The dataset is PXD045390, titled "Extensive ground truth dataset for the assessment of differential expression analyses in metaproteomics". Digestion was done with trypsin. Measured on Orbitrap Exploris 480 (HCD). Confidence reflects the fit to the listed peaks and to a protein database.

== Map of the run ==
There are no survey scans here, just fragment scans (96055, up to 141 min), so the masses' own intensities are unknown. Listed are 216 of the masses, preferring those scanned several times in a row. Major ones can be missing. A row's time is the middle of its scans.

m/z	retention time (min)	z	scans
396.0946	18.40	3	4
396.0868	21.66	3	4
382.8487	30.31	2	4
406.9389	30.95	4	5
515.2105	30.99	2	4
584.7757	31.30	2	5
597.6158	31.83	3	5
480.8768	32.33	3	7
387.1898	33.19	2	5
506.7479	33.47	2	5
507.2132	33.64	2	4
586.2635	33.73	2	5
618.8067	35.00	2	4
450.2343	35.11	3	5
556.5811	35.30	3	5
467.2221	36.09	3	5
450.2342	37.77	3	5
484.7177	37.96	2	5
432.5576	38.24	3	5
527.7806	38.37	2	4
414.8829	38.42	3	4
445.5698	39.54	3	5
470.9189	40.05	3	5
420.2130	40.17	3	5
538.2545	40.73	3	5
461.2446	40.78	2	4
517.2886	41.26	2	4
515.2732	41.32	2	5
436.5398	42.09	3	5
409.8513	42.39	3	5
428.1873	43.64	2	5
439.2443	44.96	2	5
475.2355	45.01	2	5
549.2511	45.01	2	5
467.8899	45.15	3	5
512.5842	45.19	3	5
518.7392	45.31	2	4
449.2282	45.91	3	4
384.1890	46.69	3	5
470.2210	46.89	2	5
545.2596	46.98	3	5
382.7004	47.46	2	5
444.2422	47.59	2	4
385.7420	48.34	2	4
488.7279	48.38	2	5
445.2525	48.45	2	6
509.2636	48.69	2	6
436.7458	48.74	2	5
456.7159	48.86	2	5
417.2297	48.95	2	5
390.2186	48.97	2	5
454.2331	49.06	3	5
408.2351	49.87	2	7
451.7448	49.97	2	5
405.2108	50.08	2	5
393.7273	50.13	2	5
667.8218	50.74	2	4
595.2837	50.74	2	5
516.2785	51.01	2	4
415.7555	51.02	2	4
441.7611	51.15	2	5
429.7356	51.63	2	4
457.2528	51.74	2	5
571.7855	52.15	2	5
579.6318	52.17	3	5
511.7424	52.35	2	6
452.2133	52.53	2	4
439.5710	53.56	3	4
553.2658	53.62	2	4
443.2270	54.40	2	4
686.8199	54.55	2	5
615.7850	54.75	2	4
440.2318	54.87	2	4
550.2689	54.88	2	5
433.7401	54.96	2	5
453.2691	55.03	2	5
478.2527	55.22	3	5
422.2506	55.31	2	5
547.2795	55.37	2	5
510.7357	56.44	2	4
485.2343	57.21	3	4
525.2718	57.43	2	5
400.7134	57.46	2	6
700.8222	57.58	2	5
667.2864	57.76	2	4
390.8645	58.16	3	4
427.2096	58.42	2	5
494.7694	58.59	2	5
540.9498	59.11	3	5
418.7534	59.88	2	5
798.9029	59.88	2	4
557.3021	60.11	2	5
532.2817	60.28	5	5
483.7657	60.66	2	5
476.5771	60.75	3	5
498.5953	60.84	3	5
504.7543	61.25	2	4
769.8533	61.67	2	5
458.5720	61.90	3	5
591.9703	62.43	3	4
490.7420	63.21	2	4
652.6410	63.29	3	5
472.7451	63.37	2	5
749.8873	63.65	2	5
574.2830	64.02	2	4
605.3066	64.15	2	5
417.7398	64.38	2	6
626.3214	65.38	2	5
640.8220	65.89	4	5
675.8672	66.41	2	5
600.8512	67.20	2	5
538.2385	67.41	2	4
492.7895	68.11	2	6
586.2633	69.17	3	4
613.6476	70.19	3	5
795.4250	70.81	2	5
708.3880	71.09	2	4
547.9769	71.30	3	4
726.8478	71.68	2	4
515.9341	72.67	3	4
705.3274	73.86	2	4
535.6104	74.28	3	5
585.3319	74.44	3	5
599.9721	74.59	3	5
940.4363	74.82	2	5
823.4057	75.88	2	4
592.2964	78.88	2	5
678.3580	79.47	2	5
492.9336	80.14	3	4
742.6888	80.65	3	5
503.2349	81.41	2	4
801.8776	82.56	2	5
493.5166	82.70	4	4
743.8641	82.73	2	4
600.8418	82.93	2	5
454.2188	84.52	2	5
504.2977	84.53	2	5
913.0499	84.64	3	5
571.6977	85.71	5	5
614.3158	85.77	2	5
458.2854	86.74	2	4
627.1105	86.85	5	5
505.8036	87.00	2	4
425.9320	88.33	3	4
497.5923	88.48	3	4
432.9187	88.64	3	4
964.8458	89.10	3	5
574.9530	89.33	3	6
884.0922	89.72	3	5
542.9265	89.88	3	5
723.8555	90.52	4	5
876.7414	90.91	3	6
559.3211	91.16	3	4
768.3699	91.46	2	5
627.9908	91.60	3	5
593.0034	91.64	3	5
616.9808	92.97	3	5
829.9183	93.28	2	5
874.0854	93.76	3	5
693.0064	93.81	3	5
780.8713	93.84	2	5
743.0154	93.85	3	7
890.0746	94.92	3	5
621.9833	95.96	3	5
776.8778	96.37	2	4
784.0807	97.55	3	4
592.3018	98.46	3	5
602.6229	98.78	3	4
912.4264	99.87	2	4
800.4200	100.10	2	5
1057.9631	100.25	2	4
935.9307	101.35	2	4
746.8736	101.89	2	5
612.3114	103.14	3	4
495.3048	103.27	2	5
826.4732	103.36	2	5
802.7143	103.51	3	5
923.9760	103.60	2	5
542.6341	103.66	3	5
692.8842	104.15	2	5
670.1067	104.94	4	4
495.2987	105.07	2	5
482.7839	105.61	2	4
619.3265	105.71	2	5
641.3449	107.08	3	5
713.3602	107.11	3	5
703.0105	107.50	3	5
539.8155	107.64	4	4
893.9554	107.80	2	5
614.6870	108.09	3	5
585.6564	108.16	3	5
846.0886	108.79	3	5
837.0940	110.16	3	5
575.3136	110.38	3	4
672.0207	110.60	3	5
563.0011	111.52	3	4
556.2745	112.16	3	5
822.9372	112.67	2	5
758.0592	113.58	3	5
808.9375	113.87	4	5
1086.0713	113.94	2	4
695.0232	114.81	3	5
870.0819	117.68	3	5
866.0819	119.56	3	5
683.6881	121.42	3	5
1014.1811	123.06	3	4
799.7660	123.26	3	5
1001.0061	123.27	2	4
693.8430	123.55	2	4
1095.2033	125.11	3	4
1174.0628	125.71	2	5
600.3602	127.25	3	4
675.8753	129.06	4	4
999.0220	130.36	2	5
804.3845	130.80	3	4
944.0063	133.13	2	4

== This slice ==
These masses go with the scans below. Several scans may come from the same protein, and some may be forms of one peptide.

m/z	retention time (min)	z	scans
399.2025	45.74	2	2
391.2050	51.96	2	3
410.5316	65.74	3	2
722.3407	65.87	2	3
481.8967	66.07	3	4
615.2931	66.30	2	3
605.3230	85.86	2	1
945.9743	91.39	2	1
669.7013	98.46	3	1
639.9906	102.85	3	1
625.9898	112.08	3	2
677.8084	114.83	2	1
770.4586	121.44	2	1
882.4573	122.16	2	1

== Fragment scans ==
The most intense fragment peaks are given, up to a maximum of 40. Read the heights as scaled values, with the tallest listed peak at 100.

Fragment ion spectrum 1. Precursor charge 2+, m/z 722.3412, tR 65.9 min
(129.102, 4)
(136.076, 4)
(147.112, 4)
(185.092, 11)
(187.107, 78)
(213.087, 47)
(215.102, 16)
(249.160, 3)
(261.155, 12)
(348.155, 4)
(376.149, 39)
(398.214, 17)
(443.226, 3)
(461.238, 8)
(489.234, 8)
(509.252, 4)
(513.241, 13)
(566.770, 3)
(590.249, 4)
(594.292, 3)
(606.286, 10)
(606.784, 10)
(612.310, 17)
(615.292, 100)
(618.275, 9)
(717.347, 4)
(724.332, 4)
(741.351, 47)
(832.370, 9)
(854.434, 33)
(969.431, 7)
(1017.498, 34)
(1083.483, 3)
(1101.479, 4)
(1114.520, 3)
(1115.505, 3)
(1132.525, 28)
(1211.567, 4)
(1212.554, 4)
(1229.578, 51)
Matches:
1. DVPDYIEVDHNK (firm)
Fragment ions: 129.102 -> y1-18; 136.076 -> Imm-Y; 147.112 -> y1; 185.092 -> int(PD-28); 187.107 -> a2; 213.087 -> int(PD); 215.102 -> b2; 261.155 -> y2; 376.149 -> int(PDY); 398.214 -> y3; 489.234 -> int(PDYI); 509.252 -> y8(2+); 513.241 -> y4; 566.770 -> y9(2+); 590.249 -> b5; 606.286 -> y10-18(2+); 606.784 -> y10-17(2+); 612.310 -> y5; 615.292 -> y10(2+); 618.275 -> int(PDYIE); 717.347 -> int(PDYIEV); 724.332 -> y6-17; 741.351 -> y6; 832.370 -> b7; 854.434 -> y7; 1017.498 -> y8; 1114.520 -> y9-18; 1115.505 -> y9-17; 1132.525 -> y9; 1211.567 -> y10-18; 1212.554 -> y10-17; 1229.578 -> y10

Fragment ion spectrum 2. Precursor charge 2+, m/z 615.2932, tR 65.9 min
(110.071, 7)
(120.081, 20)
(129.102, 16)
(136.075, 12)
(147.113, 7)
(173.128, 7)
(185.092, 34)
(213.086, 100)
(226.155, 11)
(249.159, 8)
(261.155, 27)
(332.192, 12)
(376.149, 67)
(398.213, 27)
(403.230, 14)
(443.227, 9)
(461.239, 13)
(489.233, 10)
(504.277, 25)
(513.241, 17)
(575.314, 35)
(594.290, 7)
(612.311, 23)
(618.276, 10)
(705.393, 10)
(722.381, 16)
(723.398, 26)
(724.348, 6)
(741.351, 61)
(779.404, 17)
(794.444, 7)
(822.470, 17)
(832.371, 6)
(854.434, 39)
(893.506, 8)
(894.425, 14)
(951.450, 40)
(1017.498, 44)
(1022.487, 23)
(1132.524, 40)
Compared with scan 1, this peptide measures about 214.10 Da lighter. Shared peaks include scan 1's y2, y3, y4, y5, y6, y7, y8 and y9. Shifted by that mass: that scan's b5 to 376.149 (b3 here), b7 to 618.276 (b5 here).
Matches:
1. PDYIEVDHNK (firm)
Fragment ions: 110.071 -> Imm-H; 129.102 -> y1-18; 136.075 -> Imm-Y; 147.113 -> y1; 185.092 -> a2; 213.086 -> b2; 261.155 -> y2; 376.149 -> b3; 398.213 -> y3; 461.239 -> a4; 489.233 -> b4; 513.241 -> y4; 612.311 -> y5; 618.276 -> b5; 741.351 -> y6; 832.371 -> b7; 854.434 -> y7; 1017.498 -> y8; 1132.524 -> y9

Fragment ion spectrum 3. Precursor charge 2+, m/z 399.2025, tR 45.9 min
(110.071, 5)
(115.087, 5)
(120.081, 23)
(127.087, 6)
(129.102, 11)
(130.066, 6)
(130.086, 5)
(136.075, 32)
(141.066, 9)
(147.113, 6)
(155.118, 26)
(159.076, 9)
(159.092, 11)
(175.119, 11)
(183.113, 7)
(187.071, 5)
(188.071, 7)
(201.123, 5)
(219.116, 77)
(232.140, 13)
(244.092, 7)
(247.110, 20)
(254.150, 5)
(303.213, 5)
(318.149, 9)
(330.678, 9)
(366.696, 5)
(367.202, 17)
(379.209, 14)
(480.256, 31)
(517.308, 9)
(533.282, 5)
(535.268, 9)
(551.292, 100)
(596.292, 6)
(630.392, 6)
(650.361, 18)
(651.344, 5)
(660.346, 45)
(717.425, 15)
Matches:
1. M(+15.99)VATFGR (firm)
Fragment ions: 120.081 -> Imm-F; 175.119 -> y1; 183.113 -> b2-64; 219.116 -> a2; 232.140 -> y2; 247.110 -> b2; 254.150 -> b3-64; 318.149 -> b3; 367.202 -> precursor-64(2+); 379.209 -> y3; 480.256 -> y4; 533.282 -> y5-18; 551.292 -> y5; 650.361 -> y6
Probably mixed in: ADGAYSIVDRK, charge 3, m/z 398.88; its peaks: 147.113 -> y1; 187.071 -> b2; 244.092 -> b3; 303.213 -> y2; 517.308 -> y4; 630.392 -> y5; 717.425 -> y6

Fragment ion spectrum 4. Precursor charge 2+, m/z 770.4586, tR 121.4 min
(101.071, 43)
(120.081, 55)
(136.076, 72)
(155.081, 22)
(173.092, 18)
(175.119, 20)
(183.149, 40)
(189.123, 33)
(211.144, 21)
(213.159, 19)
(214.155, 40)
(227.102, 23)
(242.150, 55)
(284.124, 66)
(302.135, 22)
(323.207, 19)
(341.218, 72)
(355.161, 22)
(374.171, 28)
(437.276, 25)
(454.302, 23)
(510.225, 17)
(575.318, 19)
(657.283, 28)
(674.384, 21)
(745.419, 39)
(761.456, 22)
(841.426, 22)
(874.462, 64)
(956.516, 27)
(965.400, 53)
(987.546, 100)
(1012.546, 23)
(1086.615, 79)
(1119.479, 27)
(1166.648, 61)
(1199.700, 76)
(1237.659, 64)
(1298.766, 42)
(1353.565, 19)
Matches:
1. QLVIVLEAVSLAER (firm)
Fragment ions: 101.071 -> a1; 175.119 -> y1; 213.159 -> int(LV); 214.155 -> a2; 242.150 -> b2; 323.207 -> b3-18; 341.218 -> b3; 437.276 -> b4-17; 454.302 -> b4; 575.318 -> y5; 674.384 -> y6; 745.419 -> y7; 761.456 -> precursor-18(2+); 874.462 -> y8; 987.546 -> y9; 1086.615 -> y10; 1199.700 -> y11; 1298.766 -> y12

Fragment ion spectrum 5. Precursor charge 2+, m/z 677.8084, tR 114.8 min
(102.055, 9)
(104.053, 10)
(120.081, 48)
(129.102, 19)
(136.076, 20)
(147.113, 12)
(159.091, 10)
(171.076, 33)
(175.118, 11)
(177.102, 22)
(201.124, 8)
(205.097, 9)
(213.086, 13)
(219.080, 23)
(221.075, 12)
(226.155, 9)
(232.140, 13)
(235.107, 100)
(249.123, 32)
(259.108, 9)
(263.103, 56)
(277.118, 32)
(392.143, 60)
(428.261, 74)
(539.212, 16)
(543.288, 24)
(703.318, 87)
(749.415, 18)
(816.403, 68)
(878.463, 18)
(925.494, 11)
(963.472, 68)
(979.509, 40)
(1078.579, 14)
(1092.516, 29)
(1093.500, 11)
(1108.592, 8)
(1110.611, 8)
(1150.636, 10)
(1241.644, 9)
Matches:
1. DFEFLC(+57.02)DPVGR (firm)
Fragment ions: 102.055 -> Imm-E; 120.081 -> Imm-F; 175.118 -> y1; 213.086 -> int(DP); 232.140 -> y2; 235.107 -> a2; 263.103 -> b2; 392.143 -> b3; 428.261 -> y4; 539.212 -> b4; 543.288 -> y5; 703.318 -> y6; 816.403 -> y7; 963.472 -> y8; 1092.516 -> y9
Probably mixed in: EFVTELNEVFK, charge 2, m/z 677.84; its peaks: 147.113 -> y1; 277.118 -> b2; 749.415 -> y6; 878.463 -> y7; 979.509 -> y8; 1078.579 -> y9

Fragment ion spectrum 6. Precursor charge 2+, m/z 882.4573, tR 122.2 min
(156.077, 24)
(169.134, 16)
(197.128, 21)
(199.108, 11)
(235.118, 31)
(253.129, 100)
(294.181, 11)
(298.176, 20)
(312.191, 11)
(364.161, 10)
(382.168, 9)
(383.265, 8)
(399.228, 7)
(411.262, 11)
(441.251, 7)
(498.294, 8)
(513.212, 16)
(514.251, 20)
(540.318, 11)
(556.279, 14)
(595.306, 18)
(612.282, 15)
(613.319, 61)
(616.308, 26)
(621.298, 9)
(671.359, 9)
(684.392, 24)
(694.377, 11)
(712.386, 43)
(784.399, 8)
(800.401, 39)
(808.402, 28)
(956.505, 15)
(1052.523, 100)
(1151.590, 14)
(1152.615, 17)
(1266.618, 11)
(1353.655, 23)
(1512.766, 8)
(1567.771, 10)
Matches:
1. VPTLSDVPFPVVMEPH (firm)
Fragment ions: 156.077 -> y1; 169.134 -> a2; 197.128 -> b2; 199.108 -> int(PT); 235.118 -> y2-18; 253.129 -> y2; 294.181 -> int(PTL-18); 298.176 -> b3; 312.191 -> int(PTL); 364.161 -> y3-18; 382.168 -> y3; 383.265 -> a4; 411.262 -> b4; 441.251 -> int(VPFP); 498.294 -> b5; 513.212 -> y4; 514.251 -> int(PTLSD); 540.318 -> int(PFPVV); 556.279 -> int(PVVME); 595.306 -> b6-18; 612.282 -> y5; 613.319 -> b6; 671.359 -> int(PFPVVM); 684.392 -> a7; 694.377 -> b7-18; 712.386 -> b7; 784.399 -> y14(2+); 808.402 -> y7; 956.505 -> b9; 1052.523 -> y9; 1151.590 -> y10; 1266.618 -> y11; 1353.655 -> y12; 1567.771 -> y14

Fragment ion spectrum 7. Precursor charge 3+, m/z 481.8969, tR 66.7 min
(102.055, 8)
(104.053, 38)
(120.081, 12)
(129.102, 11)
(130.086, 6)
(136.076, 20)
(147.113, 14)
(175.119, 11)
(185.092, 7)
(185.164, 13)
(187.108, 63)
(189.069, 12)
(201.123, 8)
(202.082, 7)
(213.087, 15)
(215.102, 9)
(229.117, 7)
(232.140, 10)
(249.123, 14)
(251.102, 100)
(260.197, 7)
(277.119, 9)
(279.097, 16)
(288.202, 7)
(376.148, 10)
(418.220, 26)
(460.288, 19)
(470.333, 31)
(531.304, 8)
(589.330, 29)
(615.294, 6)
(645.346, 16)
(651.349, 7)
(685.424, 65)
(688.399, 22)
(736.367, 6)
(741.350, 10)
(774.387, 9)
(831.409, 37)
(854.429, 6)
The same neutral mass as scan 1, at another charge. The peaks in common include scan 1's b2, y1, y6, y7 and y10(2+).
Matches:
1. DVPDYIEVDHNK (good)
Fragment ions: 102.055 -> Imm-E; 129.102 -> y1-18; 130.086 -> y1-17; 136.076 -> Imm-Y; 147.113 -> y1; 187.108 -> a2; 215.102 -> b2; 615.294 -> y10(2+); 741.350 -> y6; 854.429 -> y7

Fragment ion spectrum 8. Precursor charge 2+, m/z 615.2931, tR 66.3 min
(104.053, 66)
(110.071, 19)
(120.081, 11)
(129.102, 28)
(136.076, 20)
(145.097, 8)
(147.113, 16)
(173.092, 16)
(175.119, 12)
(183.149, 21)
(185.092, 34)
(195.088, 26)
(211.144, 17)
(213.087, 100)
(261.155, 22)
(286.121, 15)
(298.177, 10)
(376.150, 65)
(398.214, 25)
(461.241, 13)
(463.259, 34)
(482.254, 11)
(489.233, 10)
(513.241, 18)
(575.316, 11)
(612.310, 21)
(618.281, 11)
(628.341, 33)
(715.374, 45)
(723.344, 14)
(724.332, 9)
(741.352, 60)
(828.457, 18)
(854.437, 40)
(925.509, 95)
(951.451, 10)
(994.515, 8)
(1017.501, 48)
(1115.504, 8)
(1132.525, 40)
Same precursor as scan 2 and at about the same time. Recurring here: scan 2's y2, y3, y4, y5, y6, y7, y8 and y9.
Matches:
1. PDYIEVDHNK (firm)
Fragment ions: 110.071 -> Imm-H; 129.102 -> y1-18; 136.076 -> Imm-Y; 147.113 -> y1; 185.092 -> a2; 213.087 -> b2; 261.155 -> y2; 376.150 -> b3; 398.214 -> y3; 461.241 -> a4; 489.233 -> b4; 513.241 -> y4; 612.310 -> y5; 618.281 -> b5; 723.344 -> y6-18; 724.332 -> y6-17; 741.352 -> y6; 854.437 -> y7; 1017.501 -> y8; 1115.504 -> y9-17; 1132.525 -> y9

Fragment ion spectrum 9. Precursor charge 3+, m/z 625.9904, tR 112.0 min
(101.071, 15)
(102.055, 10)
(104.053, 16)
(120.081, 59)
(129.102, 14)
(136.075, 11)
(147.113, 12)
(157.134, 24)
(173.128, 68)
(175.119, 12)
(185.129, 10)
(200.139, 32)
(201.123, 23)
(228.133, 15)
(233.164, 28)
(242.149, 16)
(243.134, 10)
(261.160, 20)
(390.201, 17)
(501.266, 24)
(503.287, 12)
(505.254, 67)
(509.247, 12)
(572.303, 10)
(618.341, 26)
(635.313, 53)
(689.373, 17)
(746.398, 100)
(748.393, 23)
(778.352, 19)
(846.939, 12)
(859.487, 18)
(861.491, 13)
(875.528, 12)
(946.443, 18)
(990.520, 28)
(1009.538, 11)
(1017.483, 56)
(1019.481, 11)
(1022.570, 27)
Matches:
1. IDRFDMPAAIGALGLC(+57.02)R (firm)
Fragment ions: 104.053 -> Imm-M; 120.081 -> Imm-F; 157.134 -> int(AI-28); 175.119 -> y1; 185.129 -> int(AI); 201.123 -> a2; 242.149 -> int(AIG); 505.254 -> y4; 509.247 -> b9(2+); 618.341 -> y5; 689.373 -> y6; 746.398 -> y7; 778.352 -> b6; 859.487 -> y8; 946.443 -> b8; 1017.483 -> b9
Probably mixed in: FLELLPYAER, charge 2, m/z 625.84; its peaks: 261.160 -> b2; 390.201 -> b3; 503.287 -> b4; 635.313 -> y5; 990.520 -> y8

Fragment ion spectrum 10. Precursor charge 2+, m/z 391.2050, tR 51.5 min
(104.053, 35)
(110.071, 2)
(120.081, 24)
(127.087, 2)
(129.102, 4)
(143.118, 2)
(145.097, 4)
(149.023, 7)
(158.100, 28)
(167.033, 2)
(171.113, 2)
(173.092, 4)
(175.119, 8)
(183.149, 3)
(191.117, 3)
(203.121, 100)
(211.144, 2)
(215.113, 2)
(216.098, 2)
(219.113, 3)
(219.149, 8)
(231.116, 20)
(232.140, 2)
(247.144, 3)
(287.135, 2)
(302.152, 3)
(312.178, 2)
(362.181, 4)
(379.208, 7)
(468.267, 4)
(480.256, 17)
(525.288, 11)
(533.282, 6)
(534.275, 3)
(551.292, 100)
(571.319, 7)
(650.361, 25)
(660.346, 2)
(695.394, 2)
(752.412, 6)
Compared with scan 3, the neutral mass is about 16.00 Da lighter. The peaks in common include that scan's y1, y2, y3, y4, y5 and y6. Moved by the same mass: scan 3's b2 to 231.116, b3 to 302.152.
Matches:
1. MVATFGR (firm)
Fragment ions: 104.053 -> Imm-M; 120.081 -> Imm-F; 143.118 -> int(VA-28); 145.097 -> int(AT-28); 171.113 -> int(VA); 173.092 -> int(AT); 175.119 -> y1; 203.121 -> a2; 215.113 -> y2-17; 231.116 -> b2; 232.140 -> y2; 302.152 -> b3; 362.181 -> y3-17; 379.208 -> y3; 480.256 -> y4; 533.282 -> y5-18; 551.292 -> y5; 650.361 -> y6
Probably mixed in: VFATGGIGGVHR, charge 3, m/z 390.88; its peaks: 247.144 -> b2; 312.178 -> y2; 468.267 -> y4; 525.288 -> y5; 695.394 -> y7; 752.412 -> y8

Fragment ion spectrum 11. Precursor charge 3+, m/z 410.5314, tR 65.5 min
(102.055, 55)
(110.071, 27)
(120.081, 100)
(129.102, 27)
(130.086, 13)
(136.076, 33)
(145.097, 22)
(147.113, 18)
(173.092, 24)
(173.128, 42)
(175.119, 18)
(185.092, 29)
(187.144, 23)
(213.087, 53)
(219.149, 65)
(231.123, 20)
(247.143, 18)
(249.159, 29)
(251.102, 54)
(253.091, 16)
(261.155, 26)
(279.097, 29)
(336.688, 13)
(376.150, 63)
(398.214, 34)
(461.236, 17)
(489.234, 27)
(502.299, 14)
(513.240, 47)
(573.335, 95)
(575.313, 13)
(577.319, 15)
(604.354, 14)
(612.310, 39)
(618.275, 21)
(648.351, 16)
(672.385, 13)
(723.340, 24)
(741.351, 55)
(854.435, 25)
The same neutral mass as scan 2, at another charge and at about the same time. Recurring here: that scan's b5, y1, y2, y3, y4, y5, y6 and y7.
Matches:
1. PDYIEVDHNK (firm)
Fragment ions: 102.055 -> Imm-E; 110.071 -> Imm-H; 129.102 -> y1-18; 130.086 -> y1-17; 136.076 -> Imm-Y; 147.113 -> y1; 185.092 -> a2; 213.087 -> b2; 251.102 -> int(DY-28); 253.091 -> int(DH); 261.155 -> y2; 279.097 -> int(DY); 376.150 -> b3; 398.214 -> y3; 461.236 -> a4; 489.234 -> b4; 513.240 -> y4; 612.310 -> y5; 618.275 -> b5; 723.340 -> y6-18; 741.351 -> y6; 854.435 -> y7

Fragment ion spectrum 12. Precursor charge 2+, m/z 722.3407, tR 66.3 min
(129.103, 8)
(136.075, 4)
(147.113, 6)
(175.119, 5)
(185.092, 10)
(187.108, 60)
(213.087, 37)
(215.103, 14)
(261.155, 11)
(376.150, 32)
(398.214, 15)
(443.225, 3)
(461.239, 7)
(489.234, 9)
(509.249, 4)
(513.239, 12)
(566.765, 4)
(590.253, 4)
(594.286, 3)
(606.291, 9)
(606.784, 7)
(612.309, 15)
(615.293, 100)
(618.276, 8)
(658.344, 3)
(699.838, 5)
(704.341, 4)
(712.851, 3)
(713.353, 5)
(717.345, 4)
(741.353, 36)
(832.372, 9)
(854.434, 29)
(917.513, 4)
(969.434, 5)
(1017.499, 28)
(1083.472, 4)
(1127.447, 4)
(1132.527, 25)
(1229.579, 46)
The same precursor as scan 1 and at about the same time. Recurring here: scan 1's y6, y7, y8, y8(2+), y9, y9(2+), y10 and y10(2+).
Matches:
1. DVPDYIEVDHNK (firm)
Fragment ions: 129.103 -> y1-18; 136.075 -> Imm-Y; 147.113 -> y1; 185.092 -> int(PD-28); 187.108 -> a2; 213.087 -> int(PD); 215.103 -> b2; 261.155 -> y2; 376.150 -> int(PDY); 398.214 -> y3; 489.234 -> int(PDYI); 509.249 -> y8(2+); 513.239 -> y4; 566.765 -> y9(2+); 606.291 -> y10-18(2+); 606.784 -> y10-17(2+); 612.309 -> y5; 615.293 -> y10(2+); 618.276 -> int(PDYIE); 717.345 -> int(PDYIEV); 741.353 -> y6; 832.372 -> b7; 854.434 -> y7; 1017.499 -> y8; 1132.527 -> y9; 1229.579 -> y10

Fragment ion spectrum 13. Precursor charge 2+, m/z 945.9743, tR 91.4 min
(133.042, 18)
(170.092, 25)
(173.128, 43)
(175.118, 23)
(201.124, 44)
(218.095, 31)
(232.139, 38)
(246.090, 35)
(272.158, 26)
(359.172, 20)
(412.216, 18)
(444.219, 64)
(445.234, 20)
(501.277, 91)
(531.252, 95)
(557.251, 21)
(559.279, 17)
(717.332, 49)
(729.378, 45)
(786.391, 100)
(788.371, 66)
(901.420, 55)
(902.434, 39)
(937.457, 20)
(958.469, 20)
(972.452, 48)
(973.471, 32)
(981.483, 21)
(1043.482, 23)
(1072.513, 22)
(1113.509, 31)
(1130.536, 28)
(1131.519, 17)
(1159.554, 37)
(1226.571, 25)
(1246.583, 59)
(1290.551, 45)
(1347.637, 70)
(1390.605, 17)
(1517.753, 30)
Matches:
1. TVATGLTSSNGLAWSPDGR picked at isotope +1 (firm)
Fragment ions: 173.128 -> a2; 175.118 -> y1; 201.124 -> b2; 232.139 -> y2; 272.158 -> b3; 412.216 -> b5-18; 444.219 -> y4; 531.252 -> y5; 717.332 -> y6; 788.371 -> y7; 958.469 -> y9; 972.452 -> b11-17; 1072.513 -> y10; 1159.554 -> y11; 1246.583 -> y12; 1347.637 -> y13; 1517.753 -> y15

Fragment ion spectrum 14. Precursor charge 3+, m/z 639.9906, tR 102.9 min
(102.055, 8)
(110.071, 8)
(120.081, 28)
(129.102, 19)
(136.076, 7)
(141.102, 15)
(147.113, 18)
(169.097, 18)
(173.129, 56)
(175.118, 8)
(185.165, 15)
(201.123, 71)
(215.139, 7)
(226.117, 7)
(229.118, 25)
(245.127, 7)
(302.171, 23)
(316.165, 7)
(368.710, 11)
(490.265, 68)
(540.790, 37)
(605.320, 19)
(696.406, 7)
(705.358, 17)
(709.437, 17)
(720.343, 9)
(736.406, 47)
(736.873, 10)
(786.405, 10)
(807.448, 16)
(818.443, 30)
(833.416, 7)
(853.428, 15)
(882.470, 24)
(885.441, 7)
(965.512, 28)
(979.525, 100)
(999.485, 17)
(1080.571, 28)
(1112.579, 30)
Matches: no peptide assigned
A peptide near this m/z would explain some peaks: APFFLMQEAVK, charge 2, m/z 640.84; its peaks: 147.113 -> y1; 169.097 -> b2; 316.165 -> b3; 705.358 -> y6; 818.443 -> y7; 965.512 -> y8; 1112.579 -> y9

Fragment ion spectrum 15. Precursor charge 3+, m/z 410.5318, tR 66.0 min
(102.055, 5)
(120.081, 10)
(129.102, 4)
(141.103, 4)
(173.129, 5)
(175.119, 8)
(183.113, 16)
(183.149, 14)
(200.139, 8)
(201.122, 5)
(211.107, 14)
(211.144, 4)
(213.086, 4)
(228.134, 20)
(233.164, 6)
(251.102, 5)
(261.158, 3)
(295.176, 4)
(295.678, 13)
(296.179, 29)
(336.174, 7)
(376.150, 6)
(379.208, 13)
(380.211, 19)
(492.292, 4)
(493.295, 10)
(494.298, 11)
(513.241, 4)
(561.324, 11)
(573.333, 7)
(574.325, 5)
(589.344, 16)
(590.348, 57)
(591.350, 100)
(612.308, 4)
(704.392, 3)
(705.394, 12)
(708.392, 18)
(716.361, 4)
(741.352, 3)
The same precursor as scan 11 and at about the same time. Shared peaks include scan 11's b2, b3, y2, y4, y5 and y6.
Matches:
1. PDYIEVDHNK (good)
Fragment ions: 102.055 -> Imm-E; 129.102 -> y1-18; 213.086 -> b2; 261.158 -> y2; 376.150 -> b3; 513.241 -> y4; 612.308 -> y5; 741.352 -> y6

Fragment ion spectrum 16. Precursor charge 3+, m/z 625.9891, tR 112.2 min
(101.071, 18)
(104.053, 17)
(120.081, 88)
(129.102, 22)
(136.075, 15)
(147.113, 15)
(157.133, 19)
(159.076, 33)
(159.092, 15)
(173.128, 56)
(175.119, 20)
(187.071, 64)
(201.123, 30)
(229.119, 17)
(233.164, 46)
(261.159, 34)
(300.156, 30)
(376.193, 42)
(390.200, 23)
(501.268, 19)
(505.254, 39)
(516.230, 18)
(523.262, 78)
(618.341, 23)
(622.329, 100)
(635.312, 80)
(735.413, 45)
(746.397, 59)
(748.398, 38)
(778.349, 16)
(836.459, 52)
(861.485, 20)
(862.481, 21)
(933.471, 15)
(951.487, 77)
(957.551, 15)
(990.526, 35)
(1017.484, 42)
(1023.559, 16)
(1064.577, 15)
Same precursor as scan 9 and at about the same time. Recurring here: that scan's b6, b9, y1, y4, y5 and y7.
Matches:
1. IDRFDMPAAIGALGLC(+57.02)R (good)
Fragment ions: 104.053 -> Imm-M; 120.081 -> Imm-F; 175.119 -> y1; 201.123 -> a2; 229.119 -> b2; 505.254 -> y4; 618.341 -> y5; 746.397 -> y7; 778.349 -> b6; 1017.484 -> b9
Probably mixed in: DALDTLVFGGSR, charge 2, m/z 625.82; its peaks: 187.071 -> b2; 300.156 -> b3; 376.193 -> y4; 516.230 -> b5; 523.262 -> y5; 622.329 -> y6; 735.413 -> y7; 836.459 -> y8; 951.487 -> y9; 1064.577 -> y10

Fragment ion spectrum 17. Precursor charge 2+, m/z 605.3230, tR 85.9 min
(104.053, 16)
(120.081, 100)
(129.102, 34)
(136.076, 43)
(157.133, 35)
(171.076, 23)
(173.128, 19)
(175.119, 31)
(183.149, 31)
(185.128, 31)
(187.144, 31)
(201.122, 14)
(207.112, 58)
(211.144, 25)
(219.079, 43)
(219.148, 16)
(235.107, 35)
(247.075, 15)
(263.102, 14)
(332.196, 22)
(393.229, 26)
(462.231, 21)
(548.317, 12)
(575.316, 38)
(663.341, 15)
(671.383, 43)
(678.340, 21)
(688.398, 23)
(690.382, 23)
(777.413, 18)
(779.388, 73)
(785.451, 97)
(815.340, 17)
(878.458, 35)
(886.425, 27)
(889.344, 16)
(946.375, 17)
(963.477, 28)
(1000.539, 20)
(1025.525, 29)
Matches:
1. ALFVTSLSTDR (fair)
Fragment ions: 120.081 -> Imm-F; 157.133 -> a2; 175.119 -> y1; 185.128 -> b2; 332.196 -> b3; 678.340 -> y6; 779.388 -> y7; 878.458 -> y8; 1025.525 -> y9
Probably mixed in: SFATSTGYGSAPLIESAR, charge 3, m/z 605.63; its peaks: 235.107 -> b2; 462.231 -> y4; 575.316 -> y5; 688.398 -> y6; 785.451 -> y7; 1000.539 -> y10

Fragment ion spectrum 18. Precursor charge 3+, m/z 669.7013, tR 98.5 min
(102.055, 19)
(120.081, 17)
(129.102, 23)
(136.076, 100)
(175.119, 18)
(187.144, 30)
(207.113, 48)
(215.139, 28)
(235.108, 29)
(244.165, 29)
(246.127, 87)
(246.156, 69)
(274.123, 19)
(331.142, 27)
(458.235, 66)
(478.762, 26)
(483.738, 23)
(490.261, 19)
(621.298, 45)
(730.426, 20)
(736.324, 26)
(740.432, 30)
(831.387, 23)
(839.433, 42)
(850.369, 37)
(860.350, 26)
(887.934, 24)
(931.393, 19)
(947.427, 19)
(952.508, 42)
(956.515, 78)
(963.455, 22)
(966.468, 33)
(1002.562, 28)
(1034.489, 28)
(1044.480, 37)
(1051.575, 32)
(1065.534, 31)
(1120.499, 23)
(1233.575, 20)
Matches:
1. RVPIDEELVPESVAQLGR (good)
Fragment ions: 102.055 -> Imm-E; 120.081 -> b2-17(2+); 175.119 -> y1; 478.762 -> y9(2+); 730.426 -> y7; 839.433 -> b7; 952.508 -> b8; 956.515 -> y9; 1051.575 -> b9
Probably mixed in: ITDDFHMIALNDYPDAR, charge 3, m/z 669.65; its peaks: 215.139 -> b2; 246.156 -> y2; 458.235 -> y4; 621.298 -> y5; 736.324 -> y6; 850.369 -> y7; 963.455 -> y8; 1034.489 -> y9; 1044.480 -> b9

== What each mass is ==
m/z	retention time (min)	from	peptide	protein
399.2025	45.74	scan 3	M(+15.99)VATFGR	rpsD
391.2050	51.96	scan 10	MVATFGR	rpsD
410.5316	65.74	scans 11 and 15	PDYIEVDHNK	rpsD
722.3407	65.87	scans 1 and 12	DVPDYIEVDHNK	rpsD
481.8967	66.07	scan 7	DVPDYIEVDHNK	rpsD
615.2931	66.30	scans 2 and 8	PDYIEVDHNK	rpsD
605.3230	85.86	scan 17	ALFVTSLSTDR (uncertain)	SMP-30/Gluconolactonase/LRE-like region domain-containing protein (Q1M340), if the peptide is right
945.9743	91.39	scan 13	TVATGLTSSNGLAWSPDGR picked at isotope +1	SMP-30/Gluconolactonase/LRE-like region domain-containing protein (Q1M340)
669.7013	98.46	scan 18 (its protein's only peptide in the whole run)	RVPIDEELVPESVAQLGR	DNA mimic protein DMP19 C-terminal domain-containing protein (Q1MFV7) (rests on one peptide)
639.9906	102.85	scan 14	unlabelled	-
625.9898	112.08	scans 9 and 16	IDRFDMPAAIGALGLC(+57.02)R	SMP-30/Gluconolactonase/LRE-like region domain-containing protein (Q1M340)
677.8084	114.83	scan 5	DFEFLC(+57.02)DPVGR	SMP-30/Gluconolactonase/LRE-like region domain-containing protein (Q1M340)
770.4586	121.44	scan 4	QLVIVLEAVSLAER	rpsD
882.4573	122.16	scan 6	VPTLSDVPFPVVMEPH	rpsD

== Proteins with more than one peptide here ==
- Scans 1, 2, 3, 4, 6, 7, 8, 10, 11, 12 and 15: 5 peptides of Small ribosomal subunit protein uS4 (rpsD, Q1MG11, Rhizobium johnstonii). These scans cover residues 149-197 of its 205 residues.
- Scans 5, 9, 13 and 16: 3 peptides of SMP-30/Gluconolactonase/LRE-like region domain-containing protein (pRL120777, Q1M340, Rhizobium johnstonii). These scans cover residues 53-69, 90-100 and 145-163 of its 296 residues. Scan 17 may belong here too.